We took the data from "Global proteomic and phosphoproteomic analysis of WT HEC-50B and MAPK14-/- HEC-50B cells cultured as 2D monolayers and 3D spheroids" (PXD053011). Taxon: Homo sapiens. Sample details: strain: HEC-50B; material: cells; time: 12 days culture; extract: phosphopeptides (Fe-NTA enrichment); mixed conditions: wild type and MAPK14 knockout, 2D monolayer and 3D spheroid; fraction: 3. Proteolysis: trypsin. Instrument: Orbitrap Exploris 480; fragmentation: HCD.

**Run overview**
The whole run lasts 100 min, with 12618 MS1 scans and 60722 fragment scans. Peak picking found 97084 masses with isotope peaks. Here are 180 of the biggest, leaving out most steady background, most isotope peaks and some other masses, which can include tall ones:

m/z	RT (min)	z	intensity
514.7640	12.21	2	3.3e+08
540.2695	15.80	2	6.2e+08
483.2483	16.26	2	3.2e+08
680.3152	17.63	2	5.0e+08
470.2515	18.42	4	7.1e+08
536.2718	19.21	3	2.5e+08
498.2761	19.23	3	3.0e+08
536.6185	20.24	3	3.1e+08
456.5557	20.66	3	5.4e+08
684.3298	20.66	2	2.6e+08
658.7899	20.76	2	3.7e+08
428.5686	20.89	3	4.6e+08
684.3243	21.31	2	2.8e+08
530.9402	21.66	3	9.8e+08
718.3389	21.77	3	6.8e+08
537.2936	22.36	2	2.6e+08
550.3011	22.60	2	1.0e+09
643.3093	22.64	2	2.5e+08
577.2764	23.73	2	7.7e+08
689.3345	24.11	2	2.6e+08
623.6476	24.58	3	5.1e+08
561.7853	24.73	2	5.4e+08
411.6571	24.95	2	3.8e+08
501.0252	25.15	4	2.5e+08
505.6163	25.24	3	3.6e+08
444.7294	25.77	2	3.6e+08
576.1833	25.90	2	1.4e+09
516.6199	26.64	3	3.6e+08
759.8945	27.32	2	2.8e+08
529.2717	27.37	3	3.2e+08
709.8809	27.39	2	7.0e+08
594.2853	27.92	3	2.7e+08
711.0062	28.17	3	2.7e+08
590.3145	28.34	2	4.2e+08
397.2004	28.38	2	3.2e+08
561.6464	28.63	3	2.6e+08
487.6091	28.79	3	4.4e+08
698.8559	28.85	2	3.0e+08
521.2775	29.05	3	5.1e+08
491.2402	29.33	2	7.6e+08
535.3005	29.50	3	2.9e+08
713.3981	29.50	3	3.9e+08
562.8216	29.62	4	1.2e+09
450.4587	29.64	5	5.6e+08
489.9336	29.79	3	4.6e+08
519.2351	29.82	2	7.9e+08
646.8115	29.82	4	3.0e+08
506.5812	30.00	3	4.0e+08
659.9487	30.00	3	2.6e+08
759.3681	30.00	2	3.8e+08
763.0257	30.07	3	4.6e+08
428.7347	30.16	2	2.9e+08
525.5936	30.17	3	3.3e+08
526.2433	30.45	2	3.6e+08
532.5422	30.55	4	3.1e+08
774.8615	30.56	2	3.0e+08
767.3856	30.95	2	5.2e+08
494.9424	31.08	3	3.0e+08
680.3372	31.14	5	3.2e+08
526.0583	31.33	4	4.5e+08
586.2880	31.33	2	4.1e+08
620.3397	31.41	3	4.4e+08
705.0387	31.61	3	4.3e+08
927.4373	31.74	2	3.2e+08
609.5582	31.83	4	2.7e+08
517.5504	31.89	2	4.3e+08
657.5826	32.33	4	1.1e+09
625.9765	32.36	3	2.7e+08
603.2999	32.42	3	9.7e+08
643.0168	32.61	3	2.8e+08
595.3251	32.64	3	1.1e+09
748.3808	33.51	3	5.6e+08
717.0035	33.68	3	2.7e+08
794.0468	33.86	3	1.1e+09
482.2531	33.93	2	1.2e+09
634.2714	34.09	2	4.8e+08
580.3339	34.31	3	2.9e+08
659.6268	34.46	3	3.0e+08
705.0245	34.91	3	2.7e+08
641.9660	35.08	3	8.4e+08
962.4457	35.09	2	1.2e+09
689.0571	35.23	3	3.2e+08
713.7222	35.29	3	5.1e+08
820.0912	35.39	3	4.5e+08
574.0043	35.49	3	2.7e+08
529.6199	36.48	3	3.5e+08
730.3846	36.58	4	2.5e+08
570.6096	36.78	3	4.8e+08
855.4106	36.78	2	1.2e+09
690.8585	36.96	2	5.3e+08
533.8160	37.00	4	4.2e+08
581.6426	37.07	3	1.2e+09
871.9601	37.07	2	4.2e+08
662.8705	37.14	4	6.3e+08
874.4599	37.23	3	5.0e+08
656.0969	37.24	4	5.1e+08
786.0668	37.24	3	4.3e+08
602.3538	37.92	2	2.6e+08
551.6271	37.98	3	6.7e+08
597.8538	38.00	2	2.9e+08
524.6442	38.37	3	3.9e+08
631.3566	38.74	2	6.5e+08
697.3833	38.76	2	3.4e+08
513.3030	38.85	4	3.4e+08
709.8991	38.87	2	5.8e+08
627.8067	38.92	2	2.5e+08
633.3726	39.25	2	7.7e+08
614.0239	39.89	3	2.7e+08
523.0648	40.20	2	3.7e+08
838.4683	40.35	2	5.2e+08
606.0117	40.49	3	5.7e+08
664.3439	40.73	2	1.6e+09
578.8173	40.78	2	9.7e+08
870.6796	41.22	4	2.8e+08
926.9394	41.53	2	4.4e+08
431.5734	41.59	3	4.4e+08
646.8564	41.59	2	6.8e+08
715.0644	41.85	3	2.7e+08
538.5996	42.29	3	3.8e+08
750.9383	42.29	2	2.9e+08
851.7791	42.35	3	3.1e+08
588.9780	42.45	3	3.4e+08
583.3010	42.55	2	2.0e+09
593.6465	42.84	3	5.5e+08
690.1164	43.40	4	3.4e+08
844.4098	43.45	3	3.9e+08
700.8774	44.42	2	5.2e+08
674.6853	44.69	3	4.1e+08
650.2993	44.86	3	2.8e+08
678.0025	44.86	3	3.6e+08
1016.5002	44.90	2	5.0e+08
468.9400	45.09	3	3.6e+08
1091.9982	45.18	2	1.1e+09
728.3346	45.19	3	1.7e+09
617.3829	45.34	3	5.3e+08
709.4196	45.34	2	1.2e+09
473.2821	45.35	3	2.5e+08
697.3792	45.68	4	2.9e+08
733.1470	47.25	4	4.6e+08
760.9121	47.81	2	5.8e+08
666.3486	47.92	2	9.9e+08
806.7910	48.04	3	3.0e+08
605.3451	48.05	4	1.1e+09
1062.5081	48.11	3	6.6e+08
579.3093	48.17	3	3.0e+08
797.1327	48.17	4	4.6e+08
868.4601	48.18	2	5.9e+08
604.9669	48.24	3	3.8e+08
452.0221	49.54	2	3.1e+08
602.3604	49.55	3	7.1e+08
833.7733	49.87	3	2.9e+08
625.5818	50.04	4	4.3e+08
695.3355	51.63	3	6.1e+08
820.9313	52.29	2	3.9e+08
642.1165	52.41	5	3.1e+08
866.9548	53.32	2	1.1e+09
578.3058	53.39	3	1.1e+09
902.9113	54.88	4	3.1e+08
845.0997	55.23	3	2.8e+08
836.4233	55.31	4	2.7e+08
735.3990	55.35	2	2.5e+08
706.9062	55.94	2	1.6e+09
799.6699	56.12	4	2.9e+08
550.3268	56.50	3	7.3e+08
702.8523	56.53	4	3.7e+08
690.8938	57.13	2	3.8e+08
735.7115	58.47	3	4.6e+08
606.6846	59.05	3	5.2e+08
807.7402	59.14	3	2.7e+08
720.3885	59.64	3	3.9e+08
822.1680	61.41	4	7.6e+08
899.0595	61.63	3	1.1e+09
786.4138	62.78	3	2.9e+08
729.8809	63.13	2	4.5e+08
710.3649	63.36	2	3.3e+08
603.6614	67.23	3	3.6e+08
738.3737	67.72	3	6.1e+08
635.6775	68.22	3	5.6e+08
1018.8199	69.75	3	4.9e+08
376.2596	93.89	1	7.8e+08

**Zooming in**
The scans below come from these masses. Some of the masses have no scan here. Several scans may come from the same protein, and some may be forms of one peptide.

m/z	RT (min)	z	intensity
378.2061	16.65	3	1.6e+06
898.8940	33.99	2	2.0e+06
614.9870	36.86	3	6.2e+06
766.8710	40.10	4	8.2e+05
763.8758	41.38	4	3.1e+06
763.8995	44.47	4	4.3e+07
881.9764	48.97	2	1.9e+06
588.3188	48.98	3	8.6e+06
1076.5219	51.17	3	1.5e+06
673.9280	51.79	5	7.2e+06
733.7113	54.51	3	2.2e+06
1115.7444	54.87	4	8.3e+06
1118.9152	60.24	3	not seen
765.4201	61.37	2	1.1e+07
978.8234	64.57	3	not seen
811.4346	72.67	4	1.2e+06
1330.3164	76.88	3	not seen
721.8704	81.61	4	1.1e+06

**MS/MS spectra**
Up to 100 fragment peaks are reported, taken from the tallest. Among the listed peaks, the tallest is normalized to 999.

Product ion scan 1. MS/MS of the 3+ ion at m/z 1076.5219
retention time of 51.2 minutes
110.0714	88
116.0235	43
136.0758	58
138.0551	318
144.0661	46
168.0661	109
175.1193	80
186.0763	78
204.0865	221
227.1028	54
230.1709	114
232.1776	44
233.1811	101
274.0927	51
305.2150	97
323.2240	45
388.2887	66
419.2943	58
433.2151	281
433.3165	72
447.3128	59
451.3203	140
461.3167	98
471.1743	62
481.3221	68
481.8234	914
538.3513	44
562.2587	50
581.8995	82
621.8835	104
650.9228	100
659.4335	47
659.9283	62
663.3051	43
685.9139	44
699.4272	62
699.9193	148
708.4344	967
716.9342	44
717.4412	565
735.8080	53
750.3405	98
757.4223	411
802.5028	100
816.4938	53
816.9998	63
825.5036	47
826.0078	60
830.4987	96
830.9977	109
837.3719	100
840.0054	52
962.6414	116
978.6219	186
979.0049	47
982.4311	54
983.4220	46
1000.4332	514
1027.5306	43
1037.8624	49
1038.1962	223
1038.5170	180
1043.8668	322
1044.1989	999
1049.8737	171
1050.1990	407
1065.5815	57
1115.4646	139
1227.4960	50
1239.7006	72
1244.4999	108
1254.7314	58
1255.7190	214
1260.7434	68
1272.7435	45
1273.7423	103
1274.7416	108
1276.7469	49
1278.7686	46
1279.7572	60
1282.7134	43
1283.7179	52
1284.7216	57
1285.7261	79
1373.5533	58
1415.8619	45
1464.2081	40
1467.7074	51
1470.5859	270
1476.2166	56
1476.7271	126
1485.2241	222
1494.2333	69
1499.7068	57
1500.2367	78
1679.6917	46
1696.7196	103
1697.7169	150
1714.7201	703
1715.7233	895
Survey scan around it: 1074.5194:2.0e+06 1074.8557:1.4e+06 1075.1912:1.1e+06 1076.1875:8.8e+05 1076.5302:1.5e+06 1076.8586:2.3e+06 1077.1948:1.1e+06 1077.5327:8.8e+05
Peak assignments: immonium Y at 136.08, y1+ at 175.12, int. PE at 227.10, cleaved tag at 305.22, y5+ at 433.22, a1+ at 433.32, b2++ at 447.31, b1+ at 461.32, int. PEED at 471.17, b3-H3PO4++ at 481.82, y6+ at 562.26, b6-H3PO4++ at 650.92, y7+ at 663.31, b6++ at 699.92, b7-H3PO4++ at 708.43, y14++ at 735.81, y8+ at 750.34, b7++ at 757.42, b9-H3PO4++ at 830.50, b9-H3PO4++ isotope at 831.00, y9+ at 837.37, b3-H3PO4+ at 962.64, y10-H2O+ at 982.43, y10+ at 1000.43, parent-H3PO4+++ at 1043.87, parent-H3PO4+++ isotope at 1044.20, b13-H3PO4++ at 1065.58, y11+ at 1115.46, y12+ at 1244.50, y13+ at 1373.55, b7-H3PO4+ at 1415.86, y14+ at 1470.59, y16-H2O+ at 1696.72, y16-NH3+ at 1697.72, y16+ at 1714.72, y16+ isotope at 1715.72
Suggested sequence: (tmtpro)-RK(tmtpro)S(ph)PLQDPFPEEDYSSTEGSGGR, probability 99%
From: Interferon alpha/beta receptor 2 (IFNAR2, P48551)

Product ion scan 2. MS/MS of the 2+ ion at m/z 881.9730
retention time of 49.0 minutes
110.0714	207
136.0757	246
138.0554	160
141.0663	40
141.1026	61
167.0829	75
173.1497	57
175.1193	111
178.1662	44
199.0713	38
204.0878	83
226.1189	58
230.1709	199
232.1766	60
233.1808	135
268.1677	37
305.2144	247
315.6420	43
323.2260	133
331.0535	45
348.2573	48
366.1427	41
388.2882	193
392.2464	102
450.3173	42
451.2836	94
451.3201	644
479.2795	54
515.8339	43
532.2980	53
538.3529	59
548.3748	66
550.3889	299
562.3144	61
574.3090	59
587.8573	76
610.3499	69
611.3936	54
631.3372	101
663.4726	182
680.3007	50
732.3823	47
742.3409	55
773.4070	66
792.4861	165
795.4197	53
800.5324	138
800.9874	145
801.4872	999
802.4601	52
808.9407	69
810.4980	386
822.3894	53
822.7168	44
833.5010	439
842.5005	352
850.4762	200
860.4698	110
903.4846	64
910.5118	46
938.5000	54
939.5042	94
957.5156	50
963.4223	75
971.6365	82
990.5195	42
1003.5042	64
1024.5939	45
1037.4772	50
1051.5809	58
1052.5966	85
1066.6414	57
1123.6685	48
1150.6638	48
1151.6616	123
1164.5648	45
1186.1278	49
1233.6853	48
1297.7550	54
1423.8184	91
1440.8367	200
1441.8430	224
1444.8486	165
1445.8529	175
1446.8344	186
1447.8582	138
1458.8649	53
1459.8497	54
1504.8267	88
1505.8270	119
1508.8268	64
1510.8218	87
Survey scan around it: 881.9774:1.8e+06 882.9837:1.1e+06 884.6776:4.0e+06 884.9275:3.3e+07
Peak assignments: immonium H at 110.07, cleaved tag at 305.21, b1+ at 392.25, a2+ at 451.28, y1+ at 451.32, b2+ at 479.28, y2+ at 550.39, b3-CH4SO+ at 562.31, y3+ at 663.47, y4+ at 800.53, b6+ at 963.42
Suggested sequence: (tmtpro)-SSM(ox)S(ph)GLHLVK(tmtpro), probability 85%; (tmtpro)-SS(ph)M(ox)SGLHLVK(tmtpro), probability 10%
From: Acetyl-CoA carboxylase 1 (ACACA, Q13085)

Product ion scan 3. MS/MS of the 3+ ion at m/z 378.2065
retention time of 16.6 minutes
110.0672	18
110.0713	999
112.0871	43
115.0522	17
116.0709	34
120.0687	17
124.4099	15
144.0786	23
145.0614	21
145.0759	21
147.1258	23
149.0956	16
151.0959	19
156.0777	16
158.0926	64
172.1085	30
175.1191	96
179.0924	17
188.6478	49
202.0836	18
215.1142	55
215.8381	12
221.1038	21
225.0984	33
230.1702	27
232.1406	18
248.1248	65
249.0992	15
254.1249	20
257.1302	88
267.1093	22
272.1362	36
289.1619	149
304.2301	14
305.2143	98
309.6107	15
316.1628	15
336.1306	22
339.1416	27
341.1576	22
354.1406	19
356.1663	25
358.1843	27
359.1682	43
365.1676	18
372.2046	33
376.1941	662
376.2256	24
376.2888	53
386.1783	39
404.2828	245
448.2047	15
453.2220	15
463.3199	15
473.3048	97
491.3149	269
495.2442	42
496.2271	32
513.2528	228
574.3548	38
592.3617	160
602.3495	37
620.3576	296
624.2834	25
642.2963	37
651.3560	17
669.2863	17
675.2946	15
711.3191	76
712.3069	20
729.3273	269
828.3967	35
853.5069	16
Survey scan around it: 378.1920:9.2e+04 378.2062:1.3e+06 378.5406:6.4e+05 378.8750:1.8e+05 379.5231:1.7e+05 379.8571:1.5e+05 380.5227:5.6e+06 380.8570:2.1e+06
Peak assignments: immonium H at 110.07, immonium R-NH3 at 112.09, int. SG at 145.06, y1-NH3+ at 158.09, y1+ at 175.12, int. SGG at 202.08, y2-NH3+ at 215.11, int. HS at 225.10, y2+ at 232.14, y5-H2O++ at 248.12, int. EH-H2O at 249.10, y5++ at 257.13, int. EH at 267.11, y3-NH3+ at 272.14, y3+ at 289.16, cleaved tag at 305.21, int. SEH-H2O at 336.13, int. HSGG at 339.14, int. SEH at 354.14, y7-H2O++ at 356.17, y4-H2O+ at 358.18, y4-NH3+ at 359.17, y7++ at 365.17, parent-H2O+++ at 372.20, y4+ at 376.19, a1+ at 376.29, b1+ at 404.28, a2+ at 463.32, b2-H2O+ at 473.30, b2+ at 491.31, y5-H2O+ at 495.24, y5-NH3+ at 496.23, y5+ at 513.25, a3+ at 592.36, b3-H2O+ at 602.35, b3+ at 620.36, y6-H2O+ at 624.28, y6+ at 642.30, y7-H2O+ at 711.32, y7-NH3+ at 712.31, y7+ at 729.33
Suggested sequence: (tmtpro)-VSEHSGGR, probability 99%
From: Thioredoxin domain-containing protein 5 (TXNDC5, Q8NBS9)

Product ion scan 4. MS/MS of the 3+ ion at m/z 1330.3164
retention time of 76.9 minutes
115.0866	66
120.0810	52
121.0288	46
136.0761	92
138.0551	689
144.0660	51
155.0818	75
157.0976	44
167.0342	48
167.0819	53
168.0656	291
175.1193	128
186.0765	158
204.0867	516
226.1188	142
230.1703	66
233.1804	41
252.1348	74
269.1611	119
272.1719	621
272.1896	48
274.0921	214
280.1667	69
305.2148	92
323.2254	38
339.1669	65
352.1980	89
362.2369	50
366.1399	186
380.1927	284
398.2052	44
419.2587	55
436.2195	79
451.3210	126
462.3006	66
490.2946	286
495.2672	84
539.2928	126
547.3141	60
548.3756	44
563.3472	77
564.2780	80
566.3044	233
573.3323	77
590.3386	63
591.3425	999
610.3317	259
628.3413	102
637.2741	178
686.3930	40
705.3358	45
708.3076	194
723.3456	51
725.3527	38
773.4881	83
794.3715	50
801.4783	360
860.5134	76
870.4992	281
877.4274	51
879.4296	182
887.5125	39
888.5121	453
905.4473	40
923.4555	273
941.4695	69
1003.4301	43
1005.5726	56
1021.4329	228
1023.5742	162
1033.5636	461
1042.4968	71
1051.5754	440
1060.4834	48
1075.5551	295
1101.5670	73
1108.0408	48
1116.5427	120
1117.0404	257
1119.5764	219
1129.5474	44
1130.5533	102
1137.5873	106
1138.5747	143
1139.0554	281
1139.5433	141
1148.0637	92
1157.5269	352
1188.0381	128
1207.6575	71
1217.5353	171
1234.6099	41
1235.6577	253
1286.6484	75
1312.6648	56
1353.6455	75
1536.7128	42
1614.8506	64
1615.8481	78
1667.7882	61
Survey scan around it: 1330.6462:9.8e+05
Peak assignments: immonium F at 120.08, immonium Y at 136.08, int. PG at 155.08, y1+ at 175.12, int. PQ at 226.12, int. PGP at 252.13, y2+ at 272.17, cleaved tag at 305.21, int. PSPG at 339.17, b1+ at 362.24, int. PGPQ at 380.19, b2+ at 419.26, int. PSPGP at 436.22, a3+ at 462.30, b3+ at 490.29, y5-H3PO4+ at 539.29, a4+ at 563.35, int. PSPGPQ at 564.28, b4-H2O+ at 573.33, b4+ at 591.34, y6-H3PO4+ at 610.33, y5+ at 637.27, y6+ at 708.31, y7-H3PO4+ at 725.35, a6+ at 773.49, b6+ at 801.48, a7+ at 860.51, b7-H2O+ at 870.50, b7+ at 888.51, y9-H3PO4+ at 923.46, y9-H2O+ at 1003.43, y9+ at 1021.43, a8+ at 1023.57, b8-H2O+ at 1033.56, b8+ at 1051.58, y11-H3PO4+ at 1119.58, a10+ at 1207.66, y12-H3PO4+ at 1234.61, b10+ at 1235.66, b14+ at 1614.85, b14+ isotope at 1615.85
Suggested sequence: (tmtpro)-GGATPLSYPSPGPQPPGPSWTATFDPVPTDAPTS(ph)PR as its M+1 isotope, probability 85%
From: Serine/threonine-protein phosphatase 6 regulatory subunit 1 (PPP6R1, Q9UPN7)

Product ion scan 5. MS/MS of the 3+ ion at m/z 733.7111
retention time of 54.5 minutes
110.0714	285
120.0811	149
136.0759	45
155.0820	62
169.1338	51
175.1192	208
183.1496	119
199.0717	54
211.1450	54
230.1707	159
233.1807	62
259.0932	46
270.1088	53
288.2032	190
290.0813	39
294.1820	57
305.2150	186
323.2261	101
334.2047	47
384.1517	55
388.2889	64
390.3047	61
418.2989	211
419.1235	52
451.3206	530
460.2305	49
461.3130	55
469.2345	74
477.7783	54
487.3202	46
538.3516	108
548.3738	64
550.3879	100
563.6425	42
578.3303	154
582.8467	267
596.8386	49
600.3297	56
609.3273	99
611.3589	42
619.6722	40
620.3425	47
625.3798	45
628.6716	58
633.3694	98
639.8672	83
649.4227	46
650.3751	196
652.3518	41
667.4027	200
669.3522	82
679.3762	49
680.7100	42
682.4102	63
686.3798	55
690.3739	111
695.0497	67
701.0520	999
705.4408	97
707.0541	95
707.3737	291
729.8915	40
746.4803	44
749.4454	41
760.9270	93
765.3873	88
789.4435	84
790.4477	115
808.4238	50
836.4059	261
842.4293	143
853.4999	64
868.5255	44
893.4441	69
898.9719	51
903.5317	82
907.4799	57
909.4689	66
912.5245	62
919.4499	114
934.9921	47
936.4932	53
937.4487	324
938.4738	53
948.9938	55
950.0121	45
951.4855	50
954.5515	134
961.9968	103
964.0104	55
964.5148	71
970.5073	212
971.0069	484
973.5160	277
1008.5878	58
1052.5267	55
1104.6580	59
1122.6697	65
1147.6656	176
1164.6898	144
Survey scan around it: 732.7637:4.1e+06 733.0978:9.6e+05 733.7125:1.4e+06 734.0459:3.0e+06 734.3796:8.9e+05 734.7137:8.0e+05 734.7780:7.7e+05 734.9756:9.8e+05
Peak assignments: y1+ at 175.12, y2+ at 288.20, cleaved tag at 305.22, y6-H3PO4++ at 334.20, a1+ at 390.30, b1+ at 418.30, int. C(cam)EE at 419.12, y9-H3PO4++ at 477.78, b2+ at 578.33, y11-H3PO4++ at 582.85, y12-H3PO4++ at 633.37, y6-H3PO4+ at 667.40, a3+ at 679.38, parent-H3PO4+++ at 701.05, b3+ at 707.37, y15-H3PO4++ at 842.43, y8-H3PO4+ at 853.50, b14-H3PO4++ at 907.48, b5-H2O+ at 919.45, y8+ at 951.49, y9-H3PO4+ at 954.55, b15-H3PO4++ at 964.01, b15-H3PO4++ isotope at 964.51, y9+ at 1052.53, y11-H3PO4+ at 1164.69
Suggested sequence: (tmtpro)-LC(cam)EETPITSVPRGS(ph)LR, probability 98%
From: GEM-interacting protein (GMIP, Q9P107)

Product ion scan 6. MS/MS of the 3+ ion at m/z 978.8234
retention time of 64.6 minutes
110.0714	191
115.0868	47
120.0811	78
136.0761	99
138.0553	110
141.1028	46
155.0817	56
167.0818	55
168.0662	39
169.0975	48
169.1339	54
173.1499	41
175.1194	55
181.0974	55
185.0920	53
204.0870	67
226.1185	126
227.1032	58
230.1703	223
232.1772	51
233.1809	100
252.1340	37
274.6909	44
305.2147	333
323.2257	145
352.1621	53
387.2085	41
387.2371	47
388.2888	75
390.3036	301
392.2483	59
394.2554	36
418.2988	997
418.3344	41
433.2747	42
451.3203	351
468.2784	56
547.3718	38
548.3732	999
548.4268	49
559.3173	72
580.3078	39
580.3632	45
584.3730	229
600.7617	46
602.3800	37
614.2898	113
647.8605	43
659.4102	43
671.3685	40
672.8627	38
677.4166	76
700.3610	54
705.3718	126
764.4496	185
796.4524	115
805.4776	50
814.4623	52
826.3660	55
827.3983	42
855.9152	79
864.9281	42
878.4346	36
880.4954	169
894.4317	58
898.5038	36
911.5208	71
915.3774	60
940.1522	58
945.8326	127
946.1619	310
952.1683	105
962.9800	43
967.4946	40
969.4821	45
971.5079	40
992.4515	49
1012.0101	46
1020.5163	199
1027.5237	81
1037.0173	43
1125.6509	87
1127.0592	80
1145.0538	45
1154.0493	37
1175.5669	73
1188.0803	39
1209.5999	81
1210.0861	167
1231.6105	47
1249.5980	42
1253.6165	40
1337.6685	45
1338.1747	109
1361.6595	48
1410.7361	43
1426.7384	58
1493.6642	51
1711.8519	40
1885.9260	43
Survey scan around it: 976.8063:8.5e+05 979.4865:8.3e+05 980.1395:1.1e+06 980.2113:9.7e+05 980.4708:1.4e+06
Peak assignments: immonium F at 120.08, int. EP at 227.10, y2++ at 274.69, cleaved tag at 305.21, a1+ at 390.30, b1+ at 418.30, y1+ at 451.32, y2+ at 548.37, b3-H3PO4+ at 584.37, b9-H3PO4++ at 647.86, y3-H2O+ at 659.41, y3+ at 677.42, b10-H3PO4++ at 705.37, y4+ at 764.45, b5-H3PO4+ at 796.45, b13-H3PO4++ at 855.92, b5+ at 894.43, y5+ at 911.52, parent-H3PO4+++ at 945.83, parent-H3PO4+++ isotope at 946.16, b15-H3PO4++ at 962.98, y15-NH3++ at 1012.01, y15++ at 1020.52, y7+ at 1125.65, y19-H3PO4++ at 1209.60, y10+ at 1426.74
Suggested sequence: (tmtpro)-LPS(ph)PDVRQDDGEDTLFSEPK(tmtpro) as its M+1 isotope, probability 99%
From: Uncharacterized protein C1orf198 (C1orf198, Q9H425)

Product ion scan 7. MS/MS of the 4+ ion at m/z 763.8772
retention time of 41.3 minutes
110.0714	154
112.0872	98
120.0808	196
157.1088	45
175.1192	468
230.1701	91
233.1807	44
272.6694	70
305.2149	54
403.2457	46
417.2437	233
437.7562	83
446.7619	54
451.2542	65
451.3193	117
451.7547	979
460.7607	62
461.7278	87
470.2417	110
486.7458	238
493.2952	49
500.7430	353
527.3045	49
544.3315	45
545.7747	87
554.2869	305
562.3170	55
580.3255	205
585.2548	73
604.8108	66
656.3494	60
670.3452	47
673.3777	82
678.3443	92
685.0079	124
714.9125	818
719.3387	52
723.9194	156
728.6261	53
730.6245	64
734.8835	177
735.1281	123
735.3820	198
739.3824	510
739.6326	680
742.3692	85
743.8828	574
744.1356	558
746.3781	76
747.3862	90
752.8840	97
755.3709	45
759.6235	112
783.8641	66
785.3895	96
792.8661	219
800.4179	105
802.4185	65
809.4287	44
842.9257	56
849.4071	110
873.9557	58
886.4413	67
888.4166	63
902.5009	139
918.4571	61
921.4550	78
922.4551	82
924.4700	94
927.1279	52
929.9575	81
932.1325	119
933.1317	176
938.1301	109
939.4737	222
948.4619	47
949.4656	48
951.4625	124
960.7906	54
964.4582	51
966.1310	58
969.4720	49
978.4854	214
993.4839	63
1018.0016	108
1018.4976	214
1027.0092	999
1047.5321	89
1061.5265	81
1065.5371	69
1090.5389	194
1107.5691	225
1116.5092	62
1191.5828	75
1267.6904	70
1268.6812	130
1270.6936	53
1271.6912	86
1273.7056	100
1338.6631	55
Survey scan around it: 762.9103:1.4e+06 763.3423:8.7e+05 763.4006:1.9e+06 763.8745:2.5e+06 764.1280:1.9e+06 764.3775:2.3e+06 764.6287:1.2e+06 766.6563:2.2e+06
Peak assignments: none
Suggested sequence: none found

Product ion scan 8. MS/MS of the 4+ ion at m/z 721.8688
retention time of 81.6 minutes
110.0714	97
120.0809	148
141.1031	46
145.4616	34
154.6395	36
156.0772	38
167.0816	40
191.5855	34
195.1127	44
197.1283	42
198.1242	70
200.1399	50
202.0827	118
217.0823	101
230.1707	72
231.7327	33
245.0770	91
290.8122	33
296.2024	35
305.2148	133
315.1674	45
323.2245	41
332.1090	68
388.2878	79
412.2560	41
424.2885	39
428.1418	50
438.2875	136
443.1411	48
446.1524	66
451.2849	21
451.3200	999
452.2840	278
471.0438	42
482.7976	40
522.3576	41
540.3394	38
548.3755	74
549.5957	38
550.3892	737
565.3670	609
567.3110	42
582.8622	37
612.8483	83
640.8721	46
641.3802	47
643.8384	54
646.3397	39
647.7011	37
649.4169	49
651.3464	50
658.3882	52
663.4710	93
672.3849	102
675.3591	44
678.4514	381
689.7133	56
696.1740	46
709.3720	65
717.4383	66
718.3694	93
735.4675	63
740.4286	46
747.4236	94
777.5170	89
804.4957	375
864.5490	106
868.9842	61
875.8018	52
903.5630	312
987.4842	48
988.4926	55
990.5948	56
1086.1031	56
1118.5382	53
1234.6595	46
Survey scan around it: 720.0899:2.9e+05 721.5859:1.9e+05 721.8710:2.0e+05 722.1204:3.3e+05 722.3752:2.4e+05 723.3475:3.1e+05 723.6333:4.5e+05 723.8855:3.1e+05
Peak assignments: immonium F at 120.08, int. NS at 202.08, int. SE at 217.08, int. ED at 245.08, cleaved tag at 305.21, int. ISN at 315.17, int. SED at 332.11, a1+ at 424.29, int. SEDN at 446.15, y1+ at 451.32, b1+ at 452.28, y2+ at 550.39, b2+ at 565.37, y3+ at 663.47, b3+ at 678.45, b4+ at 735.47, y4+ at 777.52, b5-H3PO4+ at 804.50, y5+ at 864.55, b6-H3PO4+ at 903.56, b7-H3PO4+ at 990.59, b9-H3PO4+ at 1234.66
Suggested sequence: (tmtpro)-FIIGS(ph)VSEDNSEDEISNLVK(tmtpro) as its M+1 isotope, probability 85%; (tmtpro)-FIIGSVS(ph)EDNSEDEISNLVK(tmtpro) as its M+1 isotope, probability 10%
From: Acetyl-CoA carboxylase 1 (ACACA, Q13085)

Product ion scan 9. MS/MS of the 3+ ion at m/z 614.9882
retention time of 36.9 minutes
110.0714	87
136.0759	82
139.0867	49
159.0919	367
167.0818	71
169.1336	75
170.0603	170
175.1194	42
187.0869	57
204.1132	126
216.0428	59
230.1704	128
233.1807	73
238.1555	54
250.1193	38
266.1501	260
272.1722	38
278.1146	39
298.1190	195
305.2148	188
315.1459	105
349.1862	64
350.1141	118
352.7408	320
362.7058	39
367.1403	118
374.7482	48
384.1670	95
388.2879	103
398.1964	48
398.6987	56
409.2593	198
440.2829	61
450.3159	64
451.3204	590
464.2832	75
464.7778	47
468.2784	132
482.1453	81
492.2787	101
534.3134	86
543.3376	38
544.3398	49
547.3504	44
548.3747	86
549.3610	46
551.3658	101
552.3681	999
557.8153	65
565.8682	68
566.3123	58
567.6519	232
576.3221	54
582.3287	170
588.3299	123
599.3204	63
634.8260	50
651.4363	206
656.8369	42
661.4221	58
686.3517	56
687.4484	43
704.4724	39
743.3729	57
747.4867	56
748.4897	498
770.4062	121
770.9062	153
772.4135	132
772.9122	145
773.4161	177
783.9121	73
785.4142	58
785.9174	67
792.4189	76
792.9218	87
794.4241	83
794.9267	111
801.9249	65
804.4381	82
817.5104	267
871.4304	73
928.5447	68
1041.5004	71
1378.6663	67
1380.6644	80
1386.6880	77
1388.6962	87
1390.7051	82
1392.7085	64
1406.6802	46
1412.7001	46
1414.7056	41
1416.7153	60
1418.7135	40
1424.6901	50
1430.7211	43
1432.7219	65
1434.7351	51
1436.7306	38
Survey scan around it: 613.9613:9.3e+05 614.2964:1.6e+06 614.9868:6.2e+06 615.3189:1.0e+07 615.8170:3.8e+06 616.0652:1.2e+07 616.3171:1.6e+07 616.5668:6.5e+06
Peak assignments: immonium Y at 136.08, cleaved tag at 305.21, y3++ at 352.74, a1+ at 440.28, y1+ at 451.32, b1+ at 468.28, parent-H3PO4+++ at 582.33, b2+ at 599.32, b3+ at 686.35, y3-NH3+ at 687.45, y3+ at 704.47, b4+ at 743.37, b5+ at 871.43, b7-H3PO4+ at 1041.50
Suggested sequence: (tmtpro)-YMSGQTS(ph)PRK(tmtpro), probability 85%; (tmtpro)-YMSGQT(ph)SPRK(tmtpro), probability 15%
From: Rab5 GDP/GTP exchange factor (RABGEF1, Q9UJ41)

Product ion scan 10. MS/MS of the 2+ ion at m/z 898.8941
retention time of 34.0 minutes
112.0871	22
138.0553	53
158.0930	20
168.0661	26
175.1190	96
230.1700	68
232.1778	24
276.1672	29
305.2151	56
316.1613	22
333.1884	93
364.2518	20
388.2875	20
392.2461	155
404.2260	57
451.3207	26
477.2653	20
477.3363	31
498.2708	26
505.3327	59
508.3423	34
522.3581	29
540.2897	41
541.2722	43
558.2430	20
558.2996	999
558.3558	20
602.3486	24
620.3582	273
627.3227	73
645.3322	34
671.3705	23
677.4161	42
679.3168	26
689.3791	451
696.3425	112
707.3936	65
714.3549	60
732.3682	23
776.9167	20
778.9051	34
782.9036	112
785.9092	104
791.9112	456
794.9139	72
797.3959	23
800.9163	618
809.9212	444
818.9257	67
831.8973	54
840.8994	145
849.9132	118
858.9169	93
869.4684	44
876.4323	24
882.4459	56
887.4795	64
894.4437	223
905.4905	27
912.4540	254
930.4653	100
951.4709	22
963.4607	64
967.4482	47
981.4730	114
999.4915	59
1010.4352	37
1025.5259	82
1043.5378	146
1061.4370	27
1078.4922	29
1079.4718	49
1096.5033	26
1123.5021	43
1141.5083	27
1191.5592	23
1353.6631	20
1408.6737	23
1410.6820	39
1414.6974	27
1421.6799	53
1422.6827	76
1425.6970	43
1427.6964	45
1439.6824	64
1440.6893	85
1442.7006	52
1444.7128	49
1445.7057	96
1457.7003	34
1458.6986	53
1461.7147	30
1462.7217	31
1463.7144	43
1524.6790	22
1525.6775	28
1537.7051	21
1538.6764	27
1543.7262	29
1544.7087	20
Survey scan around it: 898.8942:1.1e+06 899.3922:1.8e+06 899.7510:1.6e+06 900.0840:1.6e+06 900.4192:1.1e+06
Peak assignments: immonium R-NH3 at 112.09, y1-NH3+ at 158.09, y1+ at 175.12, y2+ at 276.17, cleaved tag at 305.22, y3-NH3+ at 316.16, y3+ at 333.19, a1+ at 364.25, b1+ at 392.25, y4+ at 404.23, a2+ at 477.34, b2+ at 505.33, y6-H2O+ at 540.29, y6-NH3+ at 541.27, y6+ at 558.30, b3-H2O+ at 602.35, b3+ at 620.36, y7-H3PO4+ at 627.32, b4-H3PO4+ at 689.38, y8-H3PO4+ at 714.35, parent-H3PO4++ at 849.91, b6-H3PO4+ at 887.48, y10-H3PO4+ at 912.45, b6-H2O+ at 967.45, y10+ at 1010.44, b8-H3PO4+ at 1141.51, b13-H3PO4+ at 1524.68, b13-H3PO4+ isotope at 1525.68
Suggested sequence: (tmtpro)-SLDS(ph)PTSS(ph)PGAGTR, probability 80%; (tmtpro)-SLDS(ph)PTS(ph)SPGAGTR, probability 10%
From: GEM-interacting protein (GMIP, Q9P107)

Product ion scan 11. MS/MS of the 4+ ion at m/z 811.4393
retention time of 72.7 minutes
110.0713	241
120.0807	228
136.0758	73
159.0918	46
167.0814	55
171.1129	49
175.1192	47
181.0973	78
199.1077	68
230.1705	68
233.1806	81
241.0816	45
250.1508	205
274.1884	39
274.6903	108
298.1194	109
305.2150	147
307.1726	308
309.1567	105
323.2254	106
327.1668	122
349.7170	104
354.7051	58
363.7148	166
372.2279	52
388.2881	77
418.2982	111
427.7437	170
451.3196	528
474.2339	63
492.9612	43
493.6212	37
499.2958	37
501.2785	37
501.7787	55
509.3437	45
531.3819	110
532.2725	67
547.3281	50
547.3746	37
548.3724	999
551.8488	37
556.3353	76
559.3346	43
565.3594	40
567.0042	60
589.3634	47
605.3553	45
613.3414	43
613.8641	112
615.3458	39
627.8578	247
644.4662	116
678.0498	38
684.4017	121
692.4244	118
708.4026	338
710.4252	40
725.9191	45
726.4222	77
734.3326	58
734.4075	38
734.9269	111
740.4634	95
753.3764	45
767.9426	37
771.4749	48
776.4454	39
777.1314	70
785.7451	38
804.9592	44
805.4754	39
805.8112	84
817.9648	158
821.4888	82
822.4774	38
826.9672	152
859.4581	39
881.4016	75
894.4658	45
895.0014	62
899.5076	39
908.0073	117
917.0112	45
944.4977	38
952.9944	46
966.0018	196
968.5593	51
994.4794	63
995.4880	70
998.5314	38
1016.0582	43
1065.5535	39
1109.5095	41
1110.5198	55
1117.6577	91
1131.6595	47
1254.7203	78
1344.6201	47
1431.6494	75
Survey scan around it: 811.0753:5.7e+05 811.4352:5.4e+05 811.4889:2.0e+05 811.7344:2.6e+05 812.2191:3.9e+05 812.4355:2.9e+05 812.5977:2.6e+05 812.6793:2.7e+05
Peak assignments: immonium H at 110.07, immonium F at 120.08, int. PT-CO at 171.11, int. PT-H2O at 181.10, int. PT at 199.11, y2++ at 274.69, cleaved tag at 305.22, int. PTQ-H2O at 309.16, int. PTQ at 327.17, y3++ at 354.71, b1+ at 418.30, y1+ at 451.32, int. PTQF at 474.23, b2+ at 531.38, y2+ at 548.37, b9++ at 627.86, b3+ at 644.47, b10++ at 684.40, y3+ at 708.40, b11-H2O++ at 725.92, b11-H2O++ isotope at 726.42, b11++ at 734.93, b12-H2O++ at 776.45, y4+ at 821.49, b13-H3PO4++ at 826.97, b15-H2O++ at 966.00, y5+ at 968.56, b8+ at 1117.66, b9+ at 1254.72
Suggested sequence: (tmtpro)-LIIQSSNGHITTT(ph)PTPTQFLC(cam)PK(tmtpro), probability 35%; (tmtpro)-LIIQSSNGHIT(ph)TTPTPTQFLC(cam)PK(tmtpro), probability 25%; (tmtpro)-LIIQSSNGHITT(ph)TPTPTQFLC(cam)PK(tmtpro), probability 25%
From: Transcription factor Jun (JUN, P05412)

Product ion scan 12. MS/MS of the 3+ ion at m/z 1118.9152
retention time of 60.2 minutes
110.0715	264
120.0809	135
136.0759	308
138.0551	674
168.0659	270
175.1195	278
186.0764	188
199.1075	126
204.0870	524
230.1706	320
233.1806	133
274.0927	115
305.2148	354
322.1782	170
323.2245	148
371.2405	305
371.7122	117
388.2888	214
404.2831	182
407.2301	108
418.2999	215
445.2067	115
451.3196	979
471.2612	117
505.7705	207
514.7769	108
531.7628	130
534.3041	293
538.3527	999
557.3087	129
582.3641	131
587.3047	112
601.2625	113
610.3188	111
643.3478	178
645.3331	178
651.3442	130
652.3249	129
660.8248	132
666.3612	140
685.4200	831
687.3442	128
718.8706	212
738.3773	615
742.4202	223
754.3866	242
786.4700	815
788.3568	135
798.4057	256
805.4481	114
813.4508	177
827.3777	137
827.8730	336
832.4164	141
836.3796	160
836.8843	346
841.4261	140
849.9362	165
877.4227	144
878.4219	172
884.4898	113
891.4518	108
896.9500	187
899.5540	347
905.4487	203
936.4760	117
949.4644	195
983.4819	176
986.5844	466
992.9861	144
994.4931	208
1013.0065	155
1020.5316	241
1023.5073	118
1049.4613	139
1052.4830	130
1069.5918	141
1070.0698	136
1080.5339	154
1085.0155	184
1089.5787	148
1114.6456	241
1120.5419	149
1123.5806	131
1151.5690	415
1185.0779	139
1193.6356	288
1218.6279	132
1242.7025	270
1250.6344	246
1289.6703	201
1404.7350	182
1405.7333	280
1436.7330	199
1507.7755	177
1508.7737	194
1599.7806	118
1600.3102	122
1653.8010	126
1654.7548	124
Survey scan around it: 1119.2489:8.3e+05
Peak assignments: immonium F at 120.08, cleaved tag at 305.21, b1+ at 418.30, y1+ at 451.32, y2+ at 538.35, b8++ at 645.33, y3+ at 685.42, b9++ at 718.87, b10++ at 754.39, y4+ at 786.47, b12-H2O++ at 832.42, b12++ at 841.43, b13-NH3++ at 896.95, y5+ at 899.55, b13++ at 905.45, b15-H2O++ at 983.48, y6+ at 986.58, b17++ at 1085.02, b6+ at 1089.58, y7+ at 1114.65, b18++ at 1120.54, b7+ at 1218.63, y9+ at 1242.70, b8+ at 1289.67, b9+ at 1436.73, b10+ at 1507.78, b10+ isotope at 1508.77
Suggested sequence: (tmtpro)-LQREEEEAFASSQSSQGAQSLTFSK(tmtpro) as its M+1 isotope, probability 99%
From: Rab5 GDP/GTP exchange factor (RABGEF1, Q9UJ41)

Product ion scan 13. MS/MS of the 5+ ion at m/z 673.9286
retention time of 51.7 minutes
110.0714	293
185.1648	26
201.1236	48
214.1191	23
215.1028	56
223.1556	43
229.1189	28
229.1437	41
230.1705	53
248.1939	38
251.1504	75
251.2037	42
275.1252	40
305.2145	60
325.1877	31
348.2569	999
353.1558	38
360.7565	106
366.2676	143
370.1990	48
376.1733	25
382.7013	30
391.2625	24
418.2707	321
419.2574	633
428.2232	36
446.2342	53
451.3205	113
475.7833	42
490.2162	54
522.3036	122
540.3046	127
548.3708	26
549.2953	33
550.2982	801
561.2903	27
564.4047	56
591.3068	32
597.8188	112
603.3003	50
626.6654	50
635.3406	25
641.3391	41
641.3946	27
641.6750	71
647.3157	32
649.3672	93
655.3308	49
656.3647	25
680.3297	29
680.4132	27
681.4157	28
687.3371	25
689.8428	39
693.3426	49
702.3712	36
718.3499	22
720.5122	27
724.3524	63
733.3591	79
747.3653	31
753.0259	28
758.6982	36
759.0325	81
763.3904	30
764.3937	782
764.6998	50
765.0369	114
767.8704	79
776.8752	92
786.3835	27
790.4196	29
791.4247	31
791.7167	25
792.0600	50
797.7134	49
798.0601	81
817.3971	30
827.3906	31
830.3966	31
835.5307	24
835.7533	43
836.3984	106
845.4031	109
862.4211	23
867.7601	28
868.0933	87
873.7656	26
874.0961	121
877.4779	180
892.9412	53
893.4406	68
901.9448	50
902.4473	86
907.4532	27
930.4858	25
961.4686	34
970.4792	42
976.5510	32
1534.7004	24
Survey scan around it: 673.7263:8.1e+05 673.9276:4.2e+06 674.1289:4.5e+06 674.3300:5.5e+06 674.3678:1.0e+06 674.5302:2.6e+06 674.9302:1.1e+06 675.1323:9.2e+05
Peak assignments: immonium H at 110.07, int. DL-CO at 201.12, int. VN at 214.12, int. VD at 215.10, int. HL-CO at 223.16, int. DL at 229.12, int. HL at 251.15, int. HH at 275.13, cleaved tag at 305.21, int. NTH at 353.16, y3++ at 360.76, int. THH at 376.17, a1+ at 391.26, y4++ at 418.27, b1+ at 419.26, y1+ at 451.32, y5++ at 475.78, int. NTHH at 490.22, a2+ at 522.30, y6++ at 540.30, b2+ at 550.30, y2+ at 564.40, y7++ at 597.82, b3+ at 649.37, y8++ at 655.33, y9-H3PO4++ at 689.84, y3+ at 720.51, y10-H3PO4++ at 733.36, b4-NH3+ at 747.37, b4+ at 764.39, y11-H3PO4++ at 776.88, y4+ at 835.53, y12-H3PO4++ at 845.40, b5+ at 877.48, y13-H3PO4++ at 901.94, y13-H3PO4++ isotope at 902.45, y14-H3PO4++ at 970.48, b6+ at 976.55
Suggested sequence: (tmtpro)-NMVDLVNTHHLHSSS(ph)DDEDDRLK(tmtpro), probability 85%; (tmtpro)-NMVDLVNTHHLHSS(ph)SDDEDDRLK(tmtpro), probability 10%
From: Serine/threonine-protein phosphatase 6 regulatory subunit 1 (PPP6R1, Q9UPN7)

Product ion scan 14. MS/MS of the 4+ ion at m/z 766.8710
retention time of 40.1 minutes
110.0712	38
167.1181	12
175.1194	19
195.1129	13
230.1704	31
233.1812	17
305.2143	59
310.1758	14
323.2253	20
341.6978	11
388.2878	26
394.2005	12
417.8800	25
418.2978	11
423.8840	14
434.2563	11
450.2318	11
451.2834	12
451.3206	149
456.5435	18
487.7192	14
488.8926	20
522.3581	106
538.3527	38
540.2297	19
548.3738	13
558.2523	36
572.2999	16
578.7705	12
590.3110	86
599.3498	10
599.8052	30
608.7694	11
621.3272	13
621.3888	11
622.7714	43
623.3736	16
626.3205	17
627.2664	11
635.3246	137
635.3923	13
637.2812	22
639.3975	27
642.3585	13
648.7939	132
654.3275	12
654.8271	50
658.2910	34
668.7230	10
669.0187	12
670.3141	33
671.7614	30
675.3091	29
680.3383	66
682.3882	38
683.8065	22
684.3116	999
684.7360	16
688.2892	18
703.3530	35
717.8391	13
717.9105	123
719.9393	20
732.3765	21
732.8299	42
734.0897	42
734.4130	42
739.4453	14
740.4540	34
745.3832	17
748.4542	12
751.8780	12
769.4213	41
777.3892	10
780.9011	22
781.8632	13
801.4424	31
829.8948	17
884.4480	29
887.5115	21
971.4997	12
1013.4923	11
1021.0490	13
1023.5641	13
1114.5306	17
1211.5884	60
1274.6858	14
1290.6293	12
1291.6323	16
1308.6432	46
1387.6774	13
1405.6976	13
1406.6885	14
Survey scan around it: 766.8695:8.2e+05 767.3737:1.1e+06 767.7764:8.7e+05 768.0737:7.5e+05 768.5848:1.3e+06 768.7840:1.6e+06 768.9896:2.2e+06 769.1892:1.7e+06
Peak assignments: int. PP-CO at 167.12, int. PP at 195.11, cleaved tag at 305.21, y3++ at 341.70, b1+ at 434.26, y1+ at 451.32, y2+ at 522.36, int. PPTED at 540.23, b3-H3PO4+ at 590.31, b8-H3PO4++ at 599.81, int. PPTEDS at 627.27, b9-H3PO4++ at 635.32, int. PPPTED at 637.28, b8++ at 648.79, y9++ at 654.83, b9-H2O++ at 675.31, int. PPREEA at 680.34, y3+ at 682.39, b9++ at 684.31, b3+ at 688.29, y10++ at 703.35, b11-H3PO4++ at 732.38, y11++ at 751.88, y4+ at 769.42, b12-H3PO4++ at 780.90, b12++ at 829.89, y5+ at 884.45, y6+ at 1013.49, y7+ at 1114.53, y8+ at 1211.59, y9-H2O+ at 1290.63, y9-H2O+ isotope at 1291.63, y9+ at 1308.64, y10-H2O+ at 1387.68, y10+ at 1405.70
Suggested sequence: (tmtpro)-ESS(ph)PPREEAPPPPPPTEDSC(cam)AK(tmtpro) as its M+1 isotope, probability 75%; (tmtpro)-ES(ph)SPPREEAPPPPPPTEDSC(cam)AK(tmtpro) as its M+1 isotope, probability 25%
From: DNA-binding protein SATB2 (SATB2, Q9UPW6)

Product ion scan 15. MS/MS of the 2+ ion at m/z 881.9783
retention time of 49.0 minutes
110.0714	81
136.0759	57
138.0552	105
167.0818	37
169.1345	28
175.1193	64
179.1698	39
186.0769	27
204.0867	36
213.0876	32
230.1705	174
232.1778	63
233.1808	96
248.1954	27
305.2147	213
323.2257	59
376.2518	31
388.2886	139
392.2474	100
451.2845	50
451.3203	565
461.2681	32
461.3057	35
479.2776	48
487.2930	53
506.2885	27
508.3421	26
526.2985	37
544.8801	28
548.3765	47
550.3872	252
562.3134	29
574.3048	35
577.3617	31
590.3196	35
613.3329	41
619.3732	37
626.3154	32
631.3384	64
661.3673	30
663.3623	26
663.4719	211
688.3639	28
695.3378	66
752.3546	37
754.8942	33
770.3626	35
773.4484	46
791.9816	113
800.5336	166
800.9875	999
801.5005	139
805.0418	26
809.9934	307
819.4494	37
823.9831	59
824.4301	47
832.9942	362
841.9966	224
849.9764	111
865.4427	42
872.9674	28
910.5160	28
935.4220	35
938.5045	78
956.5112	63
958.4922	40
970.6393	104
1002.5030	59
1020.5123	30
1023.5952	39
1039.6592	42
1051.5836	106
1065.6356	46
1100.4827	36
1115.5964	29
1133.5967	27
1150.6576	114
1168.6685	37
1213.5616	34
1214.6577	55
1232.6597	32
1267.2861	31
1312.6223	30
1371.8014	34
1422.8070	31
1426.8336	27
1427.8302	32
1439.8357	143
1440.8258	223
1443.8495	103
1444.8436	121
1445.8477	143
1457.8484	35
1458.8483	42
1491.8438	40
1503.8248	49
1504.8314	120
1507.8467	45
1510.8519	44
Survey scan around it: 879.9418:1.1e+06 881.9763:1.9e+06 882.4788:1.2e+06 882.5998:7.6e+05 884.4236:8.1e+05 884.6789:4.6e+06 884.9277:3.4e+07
The same precursor as scan 2 and at about the same time. Recurring here: scan 2's b1+, b2+, y1+, y2+, y3+ and y4+.
Peak assignments: immonium H at 110.07, cleaved tag at 305.21, b1+ at 392.25, a2+ at 451.28, y1+ at 451.32, b2-H2O+ at 461.27, b2+ at 479.28, y2+ at 550.39, b3-CH4SO+ at 562.31, b3+ at 626.32, y3+ at 663.47, b4-H3PO4+ at 695.34, b5-H3PO4+ at 752.35, y4+ at 800.53, parent-H3PO4++ at 832.99, parent-CH4SO++ at 849.98, b6-H3PO4+ at 865.44, parent-H2O++ at 872.97, y6+ at 970.64, b7-H3PO4+ at 1002.50, y7-H3PO4+ at 1039.66, b7+ at 1100.48, b8-H3PO4+ at 1115.60, b8+ at 1213.56, b9-H3PO4+ at 1214.66, b9+ at 1312.62
Suggested sequence: (tmtpro)-SSM(ox)S(ph)GLHLVK(tmtpro), probability 99%
From: Acetyl-CoA carboxylase 1 (ACACA, Q13085)

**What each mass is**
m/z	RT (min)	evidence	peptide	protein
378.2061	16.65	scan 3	(tmtpro)-VSEHSGGR	TXNDC5
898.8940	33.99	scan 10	(tmtpro)-SLDS(ph)PTSS(ph)PGAGTR (site uncertain)	GMIP
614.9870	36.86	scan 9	(tmtpro)-YMSGQTS(ph)PRK(tmtpro) (site uncertain)	RABGEF1
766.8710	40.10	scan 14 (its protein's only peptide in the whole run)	(tmtpro)-ESS(ph)PPREEAPPPPPPTEDSC(cam)AK(tmtpro) as its M+1 isotope (site uncertain)	SATB2 (rests on one peptide)
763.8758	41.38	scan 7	unknown	-
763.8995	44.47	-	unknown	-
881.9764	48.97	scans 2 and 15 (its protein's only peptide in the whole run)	(tmtpro)-SSM(ox)S(ph)GLHLVK(tmtpro)	ACACA (rests on one peptide)
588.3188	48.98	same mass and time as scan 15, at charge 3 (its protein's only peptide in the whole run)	(tmtpro)-SSM(ox)S(ph)GLHLVK(tmtpro)	ACACA (rests on one peptide)
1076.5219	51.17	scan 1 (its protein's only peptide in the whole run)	(tmtpro)-RK(tmtpro)S(ph)PLQDPFPEEDYSSTEGSGGR	IFNAR2 (rests on one peptide)
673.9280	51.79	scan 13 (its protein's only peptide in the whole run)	(tmtpro)-NMVDLVNTHHLHSSS(ph)DDEDDRLK(tmtpro) (site uncertain)	PPP6R1 (rests on one peptide)
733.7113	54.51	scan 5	(tmtpro)-LC(cam)EETPITSVPRGS(ph)LR	GMIP
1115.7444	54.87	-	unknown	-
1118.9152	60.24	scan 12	(tmtpro)-LQREEEEAFASSQSSQGAQSLTFSK(tmtpro) as its M+1 isotope	RABGEF1
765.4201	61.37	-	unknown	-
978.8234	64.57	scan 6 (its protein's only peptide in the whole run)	(tmtpro)-LPS(ph)PDVRQDDGEDTLFSEPK(tmtpro) as its M+1 isotope	C1orf198 (rests on one peptide)
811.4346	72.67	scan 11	(tmtpro)-LIIQSSNGHITTT(ph)PTPTQFLC(cam)PK(tmtpro) (site uncertain)	JUN
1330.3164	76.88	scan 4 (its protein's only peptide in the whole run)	(tmtpro)-GGATPLSYPSPGPQPPGPSWTATFDPVPTDAPTS(ph)PR as its M+1 isotope	PPP6R1 (rests on one peptide)
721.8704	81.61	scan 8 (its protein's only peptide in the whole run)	(tmtpro)-FIIGS(ph)VSEDNSEDEISNLVK(tmtpro) as its M+1 isotope (site uncertain)	ACACA (rests on one peptide)

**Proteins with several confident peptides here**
- Scans 2, 8 and 15: 2 peptides of Acetyl-CoA carboxylase 1 (ACACA, Q13085). These scans cover residues 19-38 and 77-86 of its 2346 residues.
- Scans 4 and 13: 2 peptides of Serine/threonine-protein phosphatase 6 regulatory subunit 1 (PPP6R1, Q9UPN7). These scans cover residues 517-539 and 693-728 of its 881 residues.
- Scans 5 and 10: 2 peptides of GEM-interacting protein (GMIP, Q9P107). These scans cover residues 434-447 and 894-909 of its 970 residues.
- Scans 9 and 12: 2 peptides of Rab5 GDP/GTP exchange factor (RABGEF1, Q9UJ41). These scans cover residues 61-85 and 384-393 of its 491 residues.